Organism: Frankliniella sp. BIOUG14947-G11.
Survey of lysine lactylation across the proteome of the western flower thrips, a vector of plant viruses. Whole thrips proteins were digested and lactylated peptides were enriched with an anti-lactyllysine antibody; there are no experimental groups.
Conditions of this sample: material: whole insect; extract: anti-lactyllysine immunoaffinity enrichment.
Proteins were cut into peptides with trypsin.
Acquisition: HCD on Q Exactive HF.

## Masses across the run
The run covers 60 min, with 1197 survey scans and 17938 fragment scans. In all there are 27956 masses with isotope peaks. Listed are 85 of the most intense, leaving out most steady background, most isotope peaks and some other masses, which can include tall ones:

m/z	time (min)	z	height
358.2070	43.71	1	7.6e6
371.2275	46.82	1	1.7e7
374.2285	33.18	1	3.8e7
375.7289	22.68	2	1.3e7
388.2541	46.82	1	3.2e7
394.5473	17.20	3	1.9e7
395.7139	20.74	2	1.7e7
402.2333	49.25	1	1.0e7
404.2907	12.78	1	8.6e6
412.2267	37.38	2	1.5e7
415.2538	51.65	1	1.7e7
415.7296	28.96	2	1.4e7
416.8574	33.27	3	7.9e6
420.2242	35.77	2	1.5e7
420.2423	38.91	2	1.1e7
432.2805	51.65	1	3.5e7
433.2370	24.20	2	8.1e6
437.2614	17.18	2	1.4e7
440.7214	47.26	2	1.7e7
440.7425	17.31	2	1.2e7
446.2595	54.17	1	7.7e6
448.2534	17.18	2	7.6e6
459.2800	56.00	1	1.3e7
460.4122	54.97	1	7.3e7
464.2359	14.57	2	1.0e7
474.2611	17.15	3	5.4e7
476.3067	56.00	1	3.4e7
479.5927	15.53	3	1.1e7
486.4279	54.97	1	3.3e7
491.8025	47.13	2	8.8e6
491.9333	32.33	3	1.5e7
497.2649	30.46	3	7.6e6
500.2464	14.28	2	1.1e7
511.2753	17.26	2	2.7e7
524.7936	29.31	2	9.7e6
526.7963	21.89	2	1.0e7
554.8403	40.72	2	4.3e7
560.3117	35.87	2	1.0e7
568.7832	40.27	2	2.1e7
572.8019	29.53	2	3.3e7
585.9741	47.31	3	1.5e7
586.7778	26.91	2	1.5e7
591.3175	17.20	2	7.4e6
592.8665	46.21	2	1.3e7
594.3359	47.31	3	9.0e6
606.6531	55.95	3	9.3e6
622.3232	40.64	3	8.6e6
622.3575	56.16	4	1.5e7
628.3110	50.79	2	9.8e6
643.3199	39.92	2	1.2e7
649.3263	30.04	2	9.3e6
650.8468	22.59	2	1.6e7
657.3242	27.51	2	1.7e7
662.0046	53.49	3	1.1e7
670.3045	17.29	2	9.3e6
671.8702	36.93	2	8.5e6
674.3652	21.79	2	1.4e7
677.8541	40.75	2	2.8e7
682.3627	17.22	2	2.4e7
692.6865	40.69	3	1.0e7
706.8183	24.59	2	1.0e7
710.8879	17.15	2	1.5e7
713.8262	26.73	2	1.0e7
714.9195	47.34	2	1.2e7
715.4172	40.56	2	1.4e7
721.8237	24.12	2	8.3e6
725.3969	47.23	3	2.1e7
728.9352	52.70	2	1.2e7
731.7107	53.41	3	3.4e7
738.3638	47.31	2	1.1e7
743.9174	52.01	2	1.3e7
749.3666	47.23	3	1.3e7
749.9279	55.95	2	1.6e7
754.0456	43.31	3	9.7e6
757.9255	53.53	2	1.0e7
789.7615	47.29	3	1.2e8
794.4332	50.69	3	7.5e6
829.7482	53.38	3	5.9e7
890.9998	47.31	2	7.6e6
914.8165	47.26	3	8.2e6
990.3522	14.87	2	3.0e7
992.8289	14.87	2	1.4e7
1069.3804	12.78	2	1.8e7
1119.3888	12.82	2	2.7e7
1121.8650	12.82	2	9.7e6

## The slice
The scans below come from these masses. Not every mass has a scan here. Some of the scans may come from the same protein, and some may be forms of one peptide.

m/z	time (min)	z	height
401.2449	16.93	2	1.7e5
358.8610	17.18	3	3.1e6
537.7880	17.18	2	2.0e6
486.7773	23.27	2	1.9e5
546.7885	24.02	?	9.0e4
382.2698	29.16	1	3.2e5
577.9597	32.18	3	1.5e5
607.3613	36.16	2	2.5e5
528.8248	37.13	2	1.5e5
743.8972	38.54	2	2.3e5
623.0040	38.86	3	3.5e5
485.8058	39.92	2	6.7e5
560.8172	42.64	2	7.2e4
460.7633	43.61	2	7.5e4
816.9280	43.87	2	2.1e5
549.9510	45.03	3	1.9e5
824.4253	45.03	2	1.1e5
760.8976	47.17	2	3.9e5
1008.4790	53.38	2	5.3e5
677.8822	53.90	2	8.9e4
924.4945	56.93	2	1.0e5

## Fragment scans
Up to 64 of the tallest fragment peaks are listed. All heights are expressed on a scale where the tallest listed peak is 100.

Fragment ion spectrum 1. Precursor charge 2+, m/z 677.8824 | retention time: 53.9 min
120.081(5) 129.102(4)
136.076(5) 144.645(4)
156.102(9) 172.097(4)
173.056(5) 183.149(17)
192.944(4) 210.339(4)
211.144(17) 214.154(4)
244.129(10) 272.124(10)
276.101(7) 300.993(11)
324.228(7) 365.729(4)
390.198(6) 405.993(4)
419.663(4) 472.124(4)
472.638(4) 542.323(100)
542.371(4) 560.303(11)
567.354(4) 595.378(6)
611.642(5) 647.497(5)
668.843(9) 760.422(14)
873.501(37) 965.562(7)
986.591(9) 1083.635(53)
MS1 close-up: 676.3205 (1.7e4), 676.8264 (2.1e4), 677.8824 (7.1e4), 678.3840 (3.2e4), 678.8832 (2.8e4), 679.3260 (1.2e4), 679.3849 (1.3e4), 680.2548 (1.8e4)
Labelled peaks: 390.198 y(3); 560.303 y(5); 760.422 y(6); 873.501 y(7); 986.591 y(8); 1083.635 y(9); 542.323 y(9)++; 173.056 b(2); 272.124 b(3); 965.562 b(9); 129.102 y(1)-H2O; 244.129 a(3); 183.149 int(PI-CO); 211.144 int(PI); 324.228 int(PIL); 595.378 int(PILK(+72.02)A)
Likeliest peptide: DGVPILK(+72.02)AVNEK
Match confidence: 0.90
Other candidates: nothing close
Protein: Ragulator complex protein LAMTOR3-A (LOC113217557, A0A6J1TJ45, Frankliniella occidentalis)

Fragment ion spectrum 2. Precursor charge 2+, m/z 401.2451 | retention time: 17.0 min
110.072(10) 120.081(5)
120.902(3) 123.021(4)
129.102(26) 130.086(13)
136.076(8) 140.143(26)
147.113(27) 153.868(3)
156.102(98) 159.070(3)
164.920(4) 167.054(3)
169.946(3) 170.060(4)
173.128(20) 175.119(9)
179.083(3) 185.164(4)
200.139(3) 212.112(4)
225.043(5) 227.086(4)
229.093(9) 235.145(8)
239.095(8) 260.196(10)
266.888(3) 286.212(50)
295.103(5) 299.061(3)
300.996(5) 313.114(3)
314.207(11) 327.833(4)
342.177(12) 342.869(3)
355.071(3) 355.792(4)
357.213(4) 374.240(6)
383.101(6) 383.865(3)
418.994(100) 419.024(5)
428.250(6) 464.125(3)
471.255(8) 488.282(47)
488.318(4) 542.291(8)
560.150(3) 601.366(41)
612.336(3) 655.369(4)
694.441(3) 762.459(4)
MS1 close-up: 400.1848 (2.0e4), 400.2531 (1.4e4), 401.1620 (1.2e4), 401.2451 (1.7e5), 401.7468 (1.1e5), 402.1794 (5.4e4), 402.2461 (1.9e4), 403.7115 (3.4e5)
Labelled peaks: 147.113 y(1); 260.196 y(2); 374.240 y(3); 488.282 y(4); 314.207 b(3); 428.250 b(4); 542.291 b(5); 129.102 y(1)-H2O; 130.086 y(1)-NH3; 357.213 y(3)-NH3; 471.255 y(4)-NH3; 286.212 a(3); 342.177 int(NNL)
Likeliest peptide: TLVNNLK
Match confidence: 0.60
Other candidates: nothing close

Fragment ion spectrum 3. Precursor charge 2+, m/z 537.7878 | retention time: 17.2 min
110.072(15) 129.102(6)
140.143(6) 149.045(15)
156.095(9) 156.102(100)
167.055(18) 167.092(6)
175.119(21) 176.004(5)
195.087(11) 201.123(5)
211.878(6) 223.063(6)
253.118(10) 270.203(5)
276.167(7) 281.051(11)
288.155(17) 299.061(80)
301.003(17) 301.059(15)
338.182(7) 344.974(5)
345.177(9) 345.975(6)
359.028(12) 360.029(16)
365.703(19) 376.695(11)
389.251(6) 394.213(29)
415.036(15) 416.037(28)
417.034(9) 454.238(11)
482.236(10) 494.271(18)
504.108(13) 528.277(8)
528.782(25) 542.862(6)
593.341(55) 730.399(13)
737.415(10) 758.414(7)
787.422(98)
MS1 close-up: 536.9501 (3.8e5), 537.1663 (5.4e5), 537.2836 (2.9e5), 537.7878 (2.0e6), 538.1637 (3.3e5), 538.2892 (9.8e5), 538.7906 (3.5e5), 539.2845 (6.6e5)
Labelled peaks: 175.119 y(1); 276.167 y(2); 389.251 y(3); 593.341 y(5); 730.399 y(6); 365.703 y(6)++; 787.422 y(7); 394.213 y(7)++; 494.271 y(8)++; 288.155 b(2); 345.177 b(3); 482.236 b(4); 454.238 a(4); 528.782 prec-H2O++; 167.092 int(GH-CO); 195.087 int(GH); 110.072 imm. H
Likeliest peptide: SK(+72.02)GHGFITR
Match confidence: 0.90
Other candidates: nothing close
Protein: Cold shock domain-containing protein CG9705 (LOC113214863, A0A6J1T9A1, Frankliniella occidentalis)

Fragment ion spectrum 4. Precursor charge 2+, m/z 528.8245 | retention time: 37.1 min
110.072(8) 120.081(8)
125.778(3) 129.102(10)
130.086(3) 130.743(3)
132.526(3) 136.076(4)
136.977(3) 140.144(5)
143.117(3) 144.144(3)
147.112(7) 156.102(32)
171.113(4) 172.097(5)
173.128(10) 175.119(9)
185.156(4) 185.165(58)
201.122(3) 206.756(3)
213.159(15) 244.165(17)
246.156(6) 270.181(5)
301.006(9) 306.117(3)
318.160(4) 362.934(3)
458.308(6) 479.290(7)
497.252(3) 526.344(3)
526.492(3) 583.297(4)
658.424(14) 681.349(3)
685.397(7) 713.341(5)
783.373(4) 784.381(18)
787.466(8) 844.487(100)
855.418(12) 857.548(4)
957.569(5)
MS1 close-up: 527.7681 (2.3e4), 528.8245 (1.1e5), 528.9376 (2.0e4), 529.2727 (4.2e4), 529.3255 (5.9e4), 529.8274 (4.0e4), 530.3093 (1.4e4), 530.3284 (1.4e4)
Labelled peaks: 175.119 y(1); 246.156 y(2); 458.308 y(4); 658.424 y(5); 787.466 y(6); 844.487 y(7); 957.569 y(8); 479.290 y(8)++; 213.159 b(2); 270.181 b(3); 185.165 a(2); 143.117 int(IG-CO); 171.113 int(IG)
Likeliest peptide: VIGEK(+72.02)VLAR
Match confidence: 0.90
Other candidates: nothing close
Protein: ADP-sugar pyrophosphatase (LOC113206125, A0A6J1SB21, Frankliniella occidentalis)

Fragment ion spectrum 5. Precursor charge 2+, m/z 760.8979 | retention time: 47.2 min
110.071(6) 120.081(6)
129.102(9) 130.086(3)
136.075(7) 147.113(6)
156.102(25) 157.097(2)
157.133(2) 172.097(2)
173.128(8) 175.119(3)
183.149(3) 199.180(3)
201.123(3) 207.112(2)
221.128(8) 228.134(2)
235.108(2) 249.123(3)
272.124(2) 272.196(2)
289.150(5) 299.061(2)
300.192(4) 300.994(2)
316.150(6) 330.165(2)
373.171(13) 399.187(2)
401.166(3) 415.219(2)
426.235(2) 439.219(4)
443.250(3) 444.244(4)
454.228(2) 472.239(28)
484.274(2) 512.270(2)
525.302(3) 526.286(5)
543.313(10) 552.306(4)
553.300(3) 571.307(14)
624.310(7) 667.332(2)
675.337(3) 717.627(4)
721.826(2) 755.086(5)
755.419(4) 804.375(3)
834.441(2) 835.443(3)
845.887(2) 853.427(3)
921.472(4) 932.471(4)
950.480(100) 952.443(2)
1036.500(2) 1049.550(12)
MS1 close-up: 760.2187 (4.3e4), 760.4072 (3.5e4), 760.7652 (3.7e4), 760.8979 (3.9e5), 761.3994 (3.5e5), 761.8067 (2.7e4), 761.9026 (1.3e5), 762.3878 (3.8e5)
Labelled peaks: 147.113 y(1); 439.219 y(3); 552.306 y(4); 667.332 y(5); 853.427 y(7); 950.480 y(8); 1049.550 y(9); 157.097 b(2); 272.124 b(3); 472.239 b(4); 571.307 b(5); 130.086 y(1)-NH3; 932.471 y(8)-H2O; 454.228 b(4)-H2O; 553.300 b(5)-H2O; 129.102 a(2); 444.244 a(4); 543.313 a(5); 272.196 int(K(+72.02)V-CO); 300.192 int(K(+72.02)V); 316.150 int(DK(+72.02)); 373.171 int(GDK(+72.02)); 399.187 int(PSVD); 415.219 int(DK(+72.02)V); 484.274 int(K(+72.02)VPS); 512.270 int(DK(+72.02)VP); 675.337 int(PSVDLY); 136.075 imm. Y
Likeliest peptide: VGDK(+72.02)VPSVDLYEK
Match confidence: 0.90
Other candidates: nothing close
Protein: Peroxiredoxin-5 (LOC113207624, A0A6J1SH59, Frankliniella occidentalis)

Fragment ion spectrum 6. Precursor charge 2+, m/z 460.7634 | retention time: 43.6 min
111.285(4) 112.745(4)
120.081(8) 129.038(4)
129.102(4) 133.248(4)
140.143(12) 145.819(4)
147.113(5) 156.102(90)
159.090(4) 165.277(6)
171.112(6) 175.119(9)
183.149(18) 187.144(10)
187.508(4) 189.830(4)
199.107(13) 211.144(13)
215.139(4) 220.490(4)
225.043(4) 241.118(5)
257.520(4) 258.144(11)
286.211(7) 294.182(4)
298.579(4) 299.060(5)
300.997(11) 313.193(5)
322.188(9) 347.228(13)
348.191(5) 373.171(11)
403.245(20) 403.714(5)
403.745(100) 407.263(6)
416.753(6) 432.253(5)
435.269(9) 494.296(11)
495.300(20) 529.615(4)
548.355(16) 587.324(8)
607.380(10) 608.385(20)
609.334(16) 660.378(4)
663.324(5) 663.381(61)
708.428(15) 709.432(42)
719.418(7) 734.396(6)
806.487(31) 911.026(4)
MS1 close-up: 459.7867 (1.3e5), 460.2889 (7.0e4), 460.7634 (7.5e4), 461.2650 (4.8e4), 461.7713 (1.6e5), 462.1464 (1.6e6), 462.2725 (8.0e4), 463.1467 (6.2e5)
Labelled peaks: 175.119 y(1); 322.188 y(2); 435.269 y(3); 548.355 y(4); 663.381 y(5); 432.253 y(6)++; 258.144 b(2); 373.171 b(3); 241.118 b(2)-NH3; 120.081 imm. F
Likeliest peptide: GK(+72.02)DLIFR
Match confidence: 0.90
Other candidates: nothing close
Protein: Carnitine O-palmitoyltransferase 2, mitochondrial isoform X1 (LOC113207810, A0A6J1SH28, Frankliniella occidentalis)

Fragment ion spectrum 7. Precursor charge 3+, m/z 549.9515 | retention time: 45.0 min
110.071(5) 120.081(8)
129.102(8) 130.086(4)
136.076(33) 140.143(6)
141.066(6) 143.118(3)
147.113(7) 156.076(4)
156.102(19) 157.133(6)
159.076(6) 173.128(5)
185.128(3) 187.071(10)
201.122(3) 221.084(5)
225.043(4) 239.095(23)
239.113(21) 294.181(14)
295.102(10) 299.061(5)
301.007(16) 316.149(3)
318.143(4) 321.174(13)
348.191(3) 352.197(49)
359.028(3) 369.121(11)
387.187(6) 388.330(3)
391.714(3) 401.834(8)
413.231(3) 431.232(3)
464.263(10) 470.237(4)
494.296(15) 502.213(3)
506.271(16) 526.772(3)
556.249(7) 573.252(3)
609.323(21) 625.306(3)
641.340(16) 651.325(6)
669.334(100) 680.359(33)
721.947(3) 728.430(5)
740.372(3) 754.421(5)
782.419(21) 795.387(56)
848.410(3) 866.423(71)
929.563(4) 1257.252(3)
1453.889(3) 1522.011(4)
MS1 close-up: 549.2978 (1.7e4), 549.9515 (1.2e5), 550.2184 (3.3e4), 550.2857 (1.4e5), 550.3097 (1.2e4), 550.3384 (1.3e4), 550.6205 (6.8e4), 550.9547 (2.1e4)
Labelled peaks: 147.113 y(1); 294.181 y(2); 494.296 y(3); 609.323 y(4); 680.359 y(5); 795.387 y(6); 866.423 y(7); 239.113 b(2); 352.197 b(3); 506.271 b(5); 669.334 b(6); 782.419 b(7); 391.714 b(7)++; 129.102 y(1)-H2O; 130.086 y(1)-NH3; 848.410 y(7)-H2O; 651.325 b(6)-H2O; 641.340 a(6); 754.421 a(7); 157.133 int(IA-CO); 159.076 int(AD-CO); 185.128 int(IA); 187.071 int(AD); 316.149 int(DK(+72.02)); 318.143 int(PGY); 348.191 int(K(+72.02)F); 387.187 int(ADK(+72.02)); 502.213 int(DADK(+72.02)); 110.071 imm. H; 120.081 imm. F; 136.076 imm. Y
Likeliest peptide: THLPGYIADADK(+72.02)FK
Match confidence: 0.90
Other candidates: nothing close
Protein: Peroxiredoxin-5 (LOC113207624, A0A6J1SH59, Frankliniella occidentalis)

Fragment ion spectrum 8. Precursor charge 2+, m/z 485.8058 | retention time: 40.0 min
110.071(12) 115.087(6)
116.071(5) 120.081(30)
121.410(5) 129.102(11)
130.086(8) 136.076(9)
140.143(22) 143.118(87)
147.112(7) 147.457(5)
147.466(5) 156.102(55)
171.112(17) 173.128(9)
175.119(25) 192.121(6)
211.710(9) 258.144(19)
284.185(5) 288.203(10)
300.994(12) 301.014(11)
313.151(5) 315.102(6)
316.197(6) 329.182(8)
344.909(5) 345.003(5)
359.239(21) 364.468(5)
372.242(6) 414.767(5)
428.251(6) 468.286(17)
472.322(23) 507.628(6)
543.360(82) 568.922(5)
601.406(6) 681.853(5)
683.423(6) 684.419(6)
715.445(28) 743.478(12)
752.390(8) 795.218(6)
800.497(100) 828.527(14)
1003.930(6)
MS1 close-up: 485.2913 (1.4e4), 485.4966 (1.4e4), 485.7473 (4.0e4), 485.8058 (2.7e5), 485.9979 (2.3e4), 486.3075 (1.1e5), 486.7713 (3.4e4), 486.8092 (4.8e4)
Labelled peaks: 175.119 y(1); 288.203 y(2); 359.239 y(3); 472.322 y(4); 543.360 y(5); 743.478 y(6); 372.242 y(6)++; 800.497 y(7); 171.112 b(2); 428.251 b(4); 143.118 a(2); 258.144 int(GK(+72.02)); 329.182 int(GK(+72.02)A)
Likeliest peptide: GIGK(+72.02)AIALR
Match confidence: 0.90
Other candidates: nothing close
Protein: Hydroxysteroid dehydrogenase-like protein 2 (LOC113210753, A0A6J1SUV9, Frankliniella occidentalis)

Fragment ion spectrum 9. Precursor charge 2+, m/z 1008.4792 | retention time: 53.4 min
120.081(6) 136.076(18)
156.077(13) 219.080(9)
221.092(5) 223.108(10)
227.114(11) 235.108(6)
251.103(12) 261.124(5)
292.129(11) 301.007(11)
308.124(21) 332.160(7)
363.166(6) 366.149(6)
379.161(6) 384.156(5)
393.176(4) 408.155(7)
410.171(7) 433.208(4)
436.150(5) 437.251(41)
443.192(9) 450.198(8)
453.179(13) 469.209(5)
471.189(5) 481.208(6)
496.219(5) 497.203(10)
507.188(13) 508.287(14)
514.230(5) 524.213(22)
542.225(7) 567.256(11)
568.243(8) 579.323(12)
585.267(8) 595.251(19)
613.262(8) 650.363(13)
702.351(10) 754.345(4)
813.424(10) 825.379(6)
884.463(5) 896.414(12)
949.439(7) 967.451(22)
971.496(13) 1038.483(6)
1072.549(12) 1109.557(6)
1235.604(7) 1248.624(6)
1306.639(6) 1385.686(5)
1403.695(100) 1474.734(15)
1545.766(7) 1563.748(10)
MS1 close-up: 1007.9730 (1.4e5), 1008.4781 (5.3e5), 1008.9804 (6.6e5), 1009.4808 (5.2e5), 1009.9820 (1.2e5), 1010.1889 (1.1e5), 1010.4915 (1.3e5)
Labelled peaks: 156.077 y(1); 227.114 y(2); 437.251 y(4); 508.287 y(5); 579.323 y(6); 650.363 y(7); 813.424 y(8); 884.463 y(9); 971.496 y(10); 1072.549 y(11); 1235.604 y(12); 1306.639 y(13); 1403.695 y(14); 702.351 y(14)++; 1474.734 y(15); 1545.766 y(16); 251.103 b(2); 308.124 b(3); 471.189 b(4); 542.225 b(5); 613.262 b(6); 1385.686 y(14)-H2O; 453.179 b(4)-H2O; 524.213 b(5)-H2O; 595.251 b(6)-H2O; 223.108 a(2); 443.192 a(4); 514.230 a(5); 585.267 a(6); 221.092 int(YG); 235.108 int(YA); 292.129 int(GYA); 332.160 int(PAY); 363.166 int(GYAA); 384.156 int(YGY); 393.176 int(SAYA); 433.208 int(PAYT); 136.076 imm. Y
Likeliest peptide: SYGYAAPAYTSAYAAAPLAH
Match confidence: 0.99
Other candidates: nothing close
Protein: Cuticle protein 16.5-like (LOC113212471, A0A6J1T195, Frankliniella occidentalis)

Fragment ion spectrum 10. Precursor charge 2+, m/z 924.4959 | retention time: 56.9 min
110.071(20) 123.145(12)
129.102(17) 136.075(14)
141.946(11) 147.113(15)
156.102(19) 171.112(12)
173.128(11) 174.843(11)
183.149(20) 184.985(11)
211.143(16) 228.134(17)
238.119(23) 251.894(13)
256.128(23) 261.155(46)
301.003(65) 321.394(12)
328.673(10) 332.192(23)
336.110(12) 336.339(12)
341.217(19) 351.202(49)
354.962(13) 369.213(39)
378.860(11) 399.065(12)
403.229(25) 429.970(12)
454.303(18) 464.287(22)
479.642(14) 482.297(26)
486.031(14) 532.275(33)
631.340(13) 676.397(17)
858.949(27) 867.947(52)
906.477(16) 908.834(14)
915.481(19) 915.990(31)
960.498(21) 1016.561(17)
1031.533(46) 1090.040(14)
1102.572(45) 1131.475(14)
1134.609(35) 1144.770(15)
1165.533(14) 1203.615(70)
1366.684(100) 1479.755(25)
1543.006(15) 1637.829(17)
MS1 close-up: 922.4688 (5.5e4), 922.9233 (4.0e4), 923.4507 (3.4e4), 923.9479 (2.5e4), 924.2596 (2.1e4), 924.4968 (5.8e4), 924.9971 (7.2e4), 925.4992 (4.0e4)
Labelled peaks: 147.113 y(1); 261.155 y(3); 332.192 y(4); 403.229 y(5); 532.275 y(6); 631.340 y(7); 960.498 y(9); 1031.533 y(10); 1102.572 y(11); 1203.615 y(12); 1366.684 y(13); 1479.755 y(14); 1637.829 y(16); 867.947 y(17)++; 211.143 b(2); 369.213 b(4); 482.297 b(5); 129.102 y(1)-H2O; 858.949 y(17)-H2O++; 351.202 b(4)-H2O; 464.287 b(5)-H2O; 183.149 a(2); 341.217 a(4); 454.303 a(5); 915.481 prec-H2O++; 238.119 int(PGT-H2O); 256.128 int(PGT); 136.075 imm. Y; 915.990 prec-H2O++ iso1
Likeliest peptide: LPGTIYTAAK(+72.02)EVEAAGGK
Match confidence: 0.90
Other candidates: nothing close
Protein: Hydroxysteroid dehydrogenase-like protein 2 (LOC113210753, A0A6J1SUV9, Frankliniella occidentalis)

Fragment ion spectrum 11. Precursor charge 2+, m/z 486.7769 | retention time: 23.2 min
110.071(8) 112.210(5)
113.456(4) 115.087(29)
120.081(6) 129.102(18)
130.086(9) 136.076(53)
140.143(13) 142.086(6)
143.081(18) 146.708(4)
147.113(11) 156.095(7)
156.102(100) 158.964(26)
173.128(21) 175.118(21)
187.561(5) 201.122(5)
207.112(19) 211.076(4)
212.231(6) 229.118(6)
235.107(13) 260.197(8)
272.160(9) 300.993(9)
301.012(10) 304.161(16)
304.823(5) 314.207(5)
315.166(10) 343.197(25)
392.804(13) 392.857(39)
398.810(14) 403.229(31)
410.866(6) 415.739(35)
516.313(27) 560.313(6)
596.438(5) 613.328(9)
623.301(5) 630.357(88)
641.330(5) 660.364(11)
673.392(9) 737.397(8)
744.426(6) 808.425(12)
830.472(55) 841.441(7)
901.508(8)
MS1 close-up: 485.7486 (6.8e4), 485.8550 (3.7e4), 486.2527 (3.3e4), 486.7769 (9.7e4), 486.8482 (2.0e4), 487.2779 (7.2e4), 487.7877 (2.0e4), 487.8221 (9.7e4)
Labelled peaks: 175.118 y(1); 304.161 y(2); 403.229 y(3); 516.313 y(4); 630.357 y(5); 830.472 y(6); 415.739 y(6)++; 901.508 y(7); 143.081 b(2); 343.197 b(3); 613.328 y(5)-NH3; 115.087 a(2)
Likeliest peptide: AAK(+72.02)NLVER
Match confidence: 0.90
Other candidates: nothing close
Protein: ATP-dependent 6-phosphofructokinase (LOC113217647, A0A6J1TJE4, Frankliniella occidentalis)

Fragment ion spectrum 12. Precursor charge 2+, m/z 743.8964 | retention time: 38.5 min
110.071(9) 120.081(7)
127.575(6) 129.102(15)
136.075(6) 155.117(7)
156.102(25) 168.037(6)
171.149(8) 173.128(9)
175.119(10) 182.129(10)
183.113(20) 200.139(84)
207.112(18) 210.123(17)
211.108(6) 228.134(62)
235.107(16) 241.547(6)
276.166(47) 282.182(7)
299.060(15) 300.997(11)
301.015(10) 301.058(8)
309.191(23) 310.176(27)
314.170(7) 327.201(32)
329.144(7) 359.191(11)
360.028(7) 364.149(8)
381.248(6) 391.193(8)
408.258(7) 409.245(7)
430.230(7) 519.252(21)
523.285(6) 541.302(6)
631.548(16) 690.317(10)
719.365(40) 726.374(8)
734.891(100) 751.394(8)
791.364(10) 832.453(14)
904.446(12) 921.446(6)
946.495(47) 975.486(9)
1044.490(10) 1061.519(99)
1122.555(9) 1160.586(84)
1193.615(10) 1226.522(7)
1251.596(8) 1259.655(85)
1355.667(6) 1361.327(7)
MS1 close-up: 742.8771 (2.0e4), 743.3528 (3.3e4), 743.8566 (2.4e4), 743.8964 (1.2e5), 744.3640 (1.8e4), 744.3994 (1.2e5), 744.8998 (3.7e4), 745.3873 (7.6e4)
Labelled peaks: 175.119 y(1); 276.166 y(2); 391.193 y(3); 519.252 y(4); 719.365 y(5); 832.453 y(6); 946.495 y(7); 1061.519 y(8); 1160.586 y(9); 1259.655 y(10); 228.134 b(2); 327.201 b(3); 541.302 b(5); 1044.490 y(8)-NH3; 210.123 b(2)-H2O; 211.108 b(2)-NH3; 309.191 b(3)-H2O; 310.176 b(3)-NH3; 408.258 b(4)-H2O; 409.245 b(4)-NH3; 523.285 b(5)-H2O; 751.394 b(7)-NH3; 1193.615 b(10)-H2O; 200.139 a(2); 734.891 prec-H2O++; 314.170 int(VVD); 329.144 int(VDN)
Likeliest peptide: QVVVDNLK(+72.02)QDTR
Match confidence: 0.90
Other candidates: nothing close
Protein: ATP-dependent 6-phosphofructokinase (LOC113217647, A0A6J1TJE4, Frankliniella occidentalis)

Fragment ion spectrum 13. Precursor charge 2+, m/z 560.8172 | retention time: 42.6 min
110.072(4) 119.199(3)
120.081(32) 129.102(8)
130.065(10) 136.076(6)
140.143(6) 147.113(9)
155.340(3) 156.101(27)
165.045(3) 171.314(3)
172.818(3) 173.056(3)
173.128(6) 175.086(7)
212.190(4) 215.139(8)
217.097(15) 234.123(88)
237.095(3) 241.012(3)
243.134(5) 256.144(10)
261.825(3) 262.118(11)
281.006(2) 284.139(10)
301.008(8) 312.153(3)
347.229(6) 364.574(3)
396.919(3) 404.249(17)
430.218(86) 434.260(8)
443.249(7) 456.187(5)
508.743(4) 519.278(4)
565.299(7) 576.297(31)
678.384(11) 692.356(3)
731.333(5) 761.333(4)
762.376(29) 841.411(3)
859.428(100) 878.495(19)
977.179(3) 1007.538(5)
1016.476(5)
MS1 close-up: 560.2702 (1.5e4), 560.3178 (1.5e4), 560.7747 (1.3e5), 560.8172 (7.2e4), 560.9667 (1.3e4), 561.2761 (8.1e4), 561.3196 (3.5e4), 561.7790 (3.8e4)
Labelled peaks: 147.113 y(1); 347.229 y(3); 434.260 y(4); 565.299 y(5); 678.384 y(6); 878.495 y(7); 1007.538 y(8); 243.134 b(2); 443.249 b(3); 129.102 y(1)-H2O; 215.139 a(2)
Likeliest peptide: LEK(+72.02)LMSSLK
Match confidence: 0.40
Other candidates: nothing close
Protein: Hydroxysteroid dehydrogenase-like protein 2 (LOC113210753, A0A6J1SUV9, Frankliniella occidentalis), if the peptide is right

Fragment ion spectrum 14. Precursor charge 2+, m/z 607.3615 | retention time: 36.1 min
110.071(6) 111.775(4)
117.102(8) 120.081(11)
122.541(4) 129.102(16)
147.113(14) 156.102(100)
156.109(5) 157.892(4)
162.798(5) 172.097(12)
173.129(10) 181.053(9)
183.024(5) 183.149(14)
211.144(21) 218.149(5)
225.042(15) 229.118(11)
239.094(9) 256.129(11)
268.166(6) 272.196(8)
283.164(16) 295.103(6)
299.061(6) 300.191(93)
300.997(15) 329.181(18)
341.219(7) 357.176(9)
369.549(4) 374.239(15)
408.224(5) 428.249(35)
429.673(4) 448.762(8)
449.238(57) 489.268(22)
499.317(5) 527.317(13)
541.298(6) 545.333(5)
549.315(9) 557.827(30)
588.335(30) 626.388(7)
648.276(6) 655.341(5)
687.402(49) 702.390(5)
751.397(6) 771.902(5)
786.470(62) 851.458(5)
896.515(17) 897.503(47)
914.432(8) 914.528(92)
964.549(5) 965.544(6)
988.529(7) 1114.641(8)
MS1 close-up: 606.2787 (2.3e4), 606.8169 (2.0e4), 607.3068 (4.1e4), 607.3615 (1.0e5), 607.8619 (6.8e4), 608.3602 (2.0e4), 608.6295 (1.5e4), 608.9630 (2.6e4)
Labelled peaks: 147.113 y(1); 374.239 y(3); 489.268 y(4); 588.335 y(5); 687.402 y(6); 786.470 y(7); 914.528 y(8); 1114.641 y(9); 557.827 y(9)++; 300.191 b(2); 428.249 b(3); 527.317 b(4); 626.388 b(5); 129.102 y(1)-H2O; 896.515 y(8)-H2O; 897.503 y(8)-NH3; 448.762 y(8)-H2O++; 549.315 y(9)-NH3++; 283.164 b(2)-NH3; 272.196 a(2); 329.181 int(K(+72.02)Q)
Likeliest peptide: VK(+72.02)QVVVDNLK
Match confidence: 0.90
Other candidates: nothing close
Protein: ATP-dependent 6-phosphofructokinase (LOC113217647, A0A6J1TJE4, Frankliniella occidentalis)

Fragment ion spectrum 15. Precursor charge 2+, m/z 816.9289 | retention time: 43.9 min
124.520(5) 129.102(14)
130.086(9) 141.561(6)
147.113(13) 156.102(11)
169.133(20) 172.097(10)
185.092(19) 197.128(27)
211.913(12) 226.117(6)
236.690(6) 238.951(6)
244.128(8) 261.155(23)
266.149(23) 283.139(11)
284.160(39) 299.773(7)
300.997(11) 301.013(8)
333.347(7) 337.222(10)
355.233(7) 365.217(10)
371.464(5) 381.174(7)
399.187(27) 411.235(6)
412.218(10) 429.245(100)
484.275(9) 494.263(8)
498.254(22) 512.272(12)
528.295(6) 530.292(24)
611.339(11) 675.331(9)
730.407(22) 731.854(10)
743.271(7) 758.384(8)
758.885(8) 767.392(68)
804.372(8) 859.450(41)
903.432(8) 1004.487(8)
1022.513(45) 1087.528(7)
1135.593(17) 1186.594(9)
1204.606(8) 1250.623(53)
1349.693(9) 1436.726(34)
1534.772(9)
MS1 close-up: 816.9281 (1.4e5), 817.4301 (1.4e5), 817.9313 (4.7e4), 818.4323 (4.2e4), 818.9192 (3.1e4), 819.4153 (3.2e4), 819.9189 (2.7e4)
Labelled peaks: 147.113 y(1); 261.155 y(2); 429.245 y(4); 530.292 y(5); 730.407 y(6); 859.450 y(7); 1022.513 y(8); 1135.593 y(9); 1250.623 y(10); 1349.693 y(11); 1436.726 y(12); 767.392 y(13)++; 197.128 b(2); 284.160 b(3); 498.254 b(5); 611.339 b(6); 1204.606 b(10); 129.102 y(1)-H2O; 130.086 y(1)-NH3; 244.128 y(2)-NH3; 411.235 y(4)-H2O; 412.218 y(4)-NH3; 758.384 y(13)-H2O++; 758.885 y(13)-NH3++; 266.149 b(3)-H2O; 365.217 b(4)-H2O; 1186.594 b(10)-H2O; 169.133 a(2); 185.092 int(PS); 283.139 int(PAN); 399.187 int(PSVD); 512.272 int(PSVDL); 675.331 int(PSVDLY)
Likeliest peptide: VPSVDLYEK(+72.02)TPANK
Match confidence: 0.90
Other candidates: nothing close
Protein: Peroxiredoxin-5 (LOC113207624, A0A6J1SH59, Frankliniella occidentalis)

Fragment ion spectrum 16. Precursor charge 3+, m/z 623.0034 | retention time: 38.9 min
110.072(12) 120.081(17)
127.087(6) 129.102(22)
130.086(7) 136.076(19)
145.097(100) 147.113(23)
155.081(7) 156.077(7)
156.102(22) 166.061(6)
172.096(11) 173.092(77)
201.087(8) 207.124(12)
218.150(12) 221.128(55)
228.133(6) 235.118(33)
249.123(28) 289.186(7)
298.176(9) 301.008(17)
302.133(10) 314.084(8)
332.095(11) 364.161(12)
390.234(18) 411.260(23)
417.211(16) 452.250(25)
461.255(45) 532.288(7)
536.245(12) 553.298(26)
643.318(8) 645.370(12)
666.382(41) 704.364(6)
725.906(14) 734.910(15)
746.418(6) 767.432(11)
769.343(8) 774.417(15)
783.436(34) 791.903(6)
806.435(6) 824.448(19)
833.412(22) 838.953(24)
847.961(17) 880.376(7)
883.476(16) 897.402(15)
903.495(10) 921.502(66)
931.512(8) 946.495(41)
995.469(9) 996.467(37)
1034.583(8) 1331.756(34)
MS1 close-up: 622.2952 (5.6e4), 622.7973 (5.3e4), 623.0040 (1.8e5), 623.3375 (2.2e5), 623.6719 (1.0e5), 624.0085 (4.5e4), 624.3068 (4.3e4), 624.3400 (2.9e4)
Labelled peaks: 147.113 y(1); 218.150 y(2); 289.186 y(3); 145.097 y(3)++; 390.234 y(4); 553.298 y(5); 666.382 y(6); 767.432 y(7); 824.448 y(8); 921.502 y(9); 461.255 y(9)++; 1034.583 y(10); 1331.756 y(12); 734.910 y(13)++; 783.436 y(14)++; 847.961 y(15)++; 883.476 y(16)++; 173.092 b(2); 302.133 b(3); 536.245 b(5); 833.412 b(7); 417.211 b(7)++; 946.495 b(8); 129.102 y(1)-H2O; 130.086 y(1)-NH3; 806.435 y(8)-H2O; 903.495 y(9)-H2O; 452.250 y(9)-H2O++; 725.906 y(13)-H2O++; 838.953 y(15)-H2O++; 155.081 b(2)-H2O; 201.087 int(AE); 207.124 int(PH-CO); 235.118 int(PH); 298.176 int(PK(+72.02)); 364.161 int(EPH); 411.260 int(PK(+72.02)L); 532.288 int(PHPK(+72.02)); 645.370 int(PHPK(+72.02)L); 110.072 imm. H; 136.076 imm. Y
Likeliest peptide: TAEPHPK(+72.02)LPGTIYTAAK
Match confidence: 0.90
Other candidates: nothing close
Protein: Hydroxysteroid dehydrogenase-like protein 2 (LOC113210753, A0A6J1SUV9, Frankliniella occidentalis)

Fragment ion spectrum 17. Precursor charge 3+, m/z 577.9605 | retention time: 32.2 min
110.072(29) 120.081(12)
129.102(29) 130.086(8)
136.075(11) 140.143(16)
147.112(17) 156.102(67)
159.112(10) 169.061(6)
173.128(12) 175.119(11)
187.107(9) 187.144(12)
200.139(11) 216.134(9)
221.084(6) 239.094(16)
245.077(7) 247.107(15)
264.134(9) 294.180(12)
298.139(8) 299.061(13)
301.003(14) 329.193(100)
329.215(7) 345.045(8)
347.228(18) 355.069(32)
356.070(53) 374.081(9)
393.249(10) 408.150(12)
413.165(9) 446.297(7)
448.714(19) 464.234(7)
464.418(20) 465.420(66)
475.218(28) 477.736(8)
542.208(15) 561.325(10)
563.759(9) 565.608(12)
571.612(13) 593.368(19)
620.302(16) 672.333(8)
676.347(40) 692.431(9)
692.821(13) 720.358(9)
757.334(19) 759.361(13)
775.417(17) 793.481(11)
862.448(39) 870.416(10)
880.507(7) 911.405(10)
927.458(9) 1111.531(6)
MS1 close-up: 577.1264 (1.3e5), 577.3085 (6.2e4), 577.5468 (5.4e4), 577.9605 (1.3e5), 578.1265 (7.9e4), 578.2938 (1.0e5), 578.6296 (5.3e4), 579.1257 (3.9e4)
Labelled peaks: 147.112 y(1); 347.228 y(2); 446.297 y(3); 561.325 y(4); 676.347 y(5); 775.417 y(6); 862.448 y(7); 216.134 b(2); 757.334 b(7); 870.416 b(8); 129.102 y(1)-H2O; 130.086 y(1)-NH3; 329.215 y(2)-H2O
Likeliest peptide: SKPAEDEISVDDVK(+72.02)K
Match confidence: 0.90
Other candidates: nothing close
Protein: Uncharacterized protein LOC113207625 isoform X1 (LOC113207625, A0A6J1SNB5, Frankliniella occidentalis)

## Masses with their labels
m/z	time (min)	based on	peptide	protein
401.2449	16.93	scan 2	TLVNNLK (uncertain)	-
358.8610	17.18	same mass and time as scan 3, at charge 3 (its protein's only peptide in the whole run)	SK(+72.02)GHGFITR	Cold shock domain-containing protein CG9705 (A0A6J1T9A1) (rests on one peptide)
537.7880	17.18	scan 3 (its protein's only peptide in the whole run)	SK(+72.02)GHGFITR	Cold shock domain-containing protein CG9705 (A0A6J1T9A1) (rests on one peptide)
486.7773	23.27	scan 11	AAK(+72.02)NLVER	ATP-dependent 6-phosphofructokinase (A0A6J1TJE4)
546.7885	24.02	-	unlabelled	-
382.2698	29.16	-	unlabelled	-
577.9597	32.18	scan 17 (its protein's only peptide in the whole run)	SKPAEDEISVDDVK(+72.02)K	Uncharacterized protein LOC113207625 isoform X1 (A0A6J1SNB5) (rests on one peptide)
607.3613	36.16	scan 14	VK(+72.02)QVVVDNLK	ATP-dependent 6-phosphofructokinase (A0A6J1TJE4)
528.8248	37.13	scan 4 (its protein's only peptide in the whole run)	VIGEK(+72.02)VLAR	ADP-sugar pyrophosphatase (A0A6J1SB21) (rests on one peptide)
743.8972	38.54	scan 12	QVVVDNLK(+72.02)QDTR	ATP-dependent 6-phosphofructokinase (A0A6J1TJE4)
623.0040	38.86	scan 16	TAEPHPK(+72.02)LPGTIYTAAK	Hydroxysteroid dehydrogenase-like protein 2 (A0A6J1SUV9)
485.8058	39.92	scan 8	GIGK(+72.02)AIALR	Hydroxysteroid dehydrogenase-like protein 2 (A0A6J1SUV9)
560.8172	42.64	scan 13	LEK(+72.02)LMSSLK (only a guess)	Hydroxysteroid dehydrogenase-like protein 2 (A0A6J1SUV9), if the peptide is right
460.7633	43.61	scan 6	GK(+72.02)DLIFR	Carnitine O-palmitoyltransferase 2, mitochondrial isoform X1 (A0A6J1SH28)
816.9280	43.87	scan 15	VPSVDLYEK(+72.02)TPANK	Peroxiredoxin-5 (A0A6J1SH59)
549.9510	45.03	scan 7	THLPGYIADADK(+72.02)FK	Peroxiredoxin-5 (A0A6J1SH59)
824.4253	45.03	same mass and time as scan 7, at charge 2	THLPGYIADADK(+72.02)FK	Peroxiredoxin-5 (A0A6J1SH59)
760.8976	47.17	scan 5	VGDK(+72.02)VPSVDLYEK	Peroxiredoxin-5 (A0A6J1SH59)
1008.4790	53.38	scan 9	SYGYAAPAYTSAYAAAPLAH	Cuticle protein 16.5-like (A0A6J1T195)
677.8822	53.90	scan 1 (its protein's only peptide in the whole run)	DGVPILK(+72.02)AVNEK	Ragulator complex protein LAMTOR3-A (A0A6J1TJ45) (rests on one peptide)
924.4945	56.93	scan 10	LPGTIYTAAK(+72.02)EVEAAGGK	Hydroxysteroid dehydrogenase-like protein 2 (A0A6J1SUV9)

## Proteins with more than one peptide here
- Scans 5, 7 and 15: 3 peptides of Peroxiredoxin-5 (LOC113207624, A0A6J1SH59, Frankliniella occidentalis). These scans cover residues 36-53 and 81-94 of its 187 residues.
- Scans 8, 10 and 16: 3 peptides of Hydroxysteroid dehydrogenase-like protein 2 (LOC113210753, A0A6J1SUV9, Frankliniella occidentalis). These scans cover residues 18-26 and 40-64 of its 406 residues. Scan 13 may belong here too.
- Scans 11, 12 and 14: 3 peptides of ATP-dependent 6-phosphofructokinase (LOC113217647, A0A6J1TJE4, Frankliniella occidentalis). These scans cover residues 103-110 and 281-294 of its 802 residues.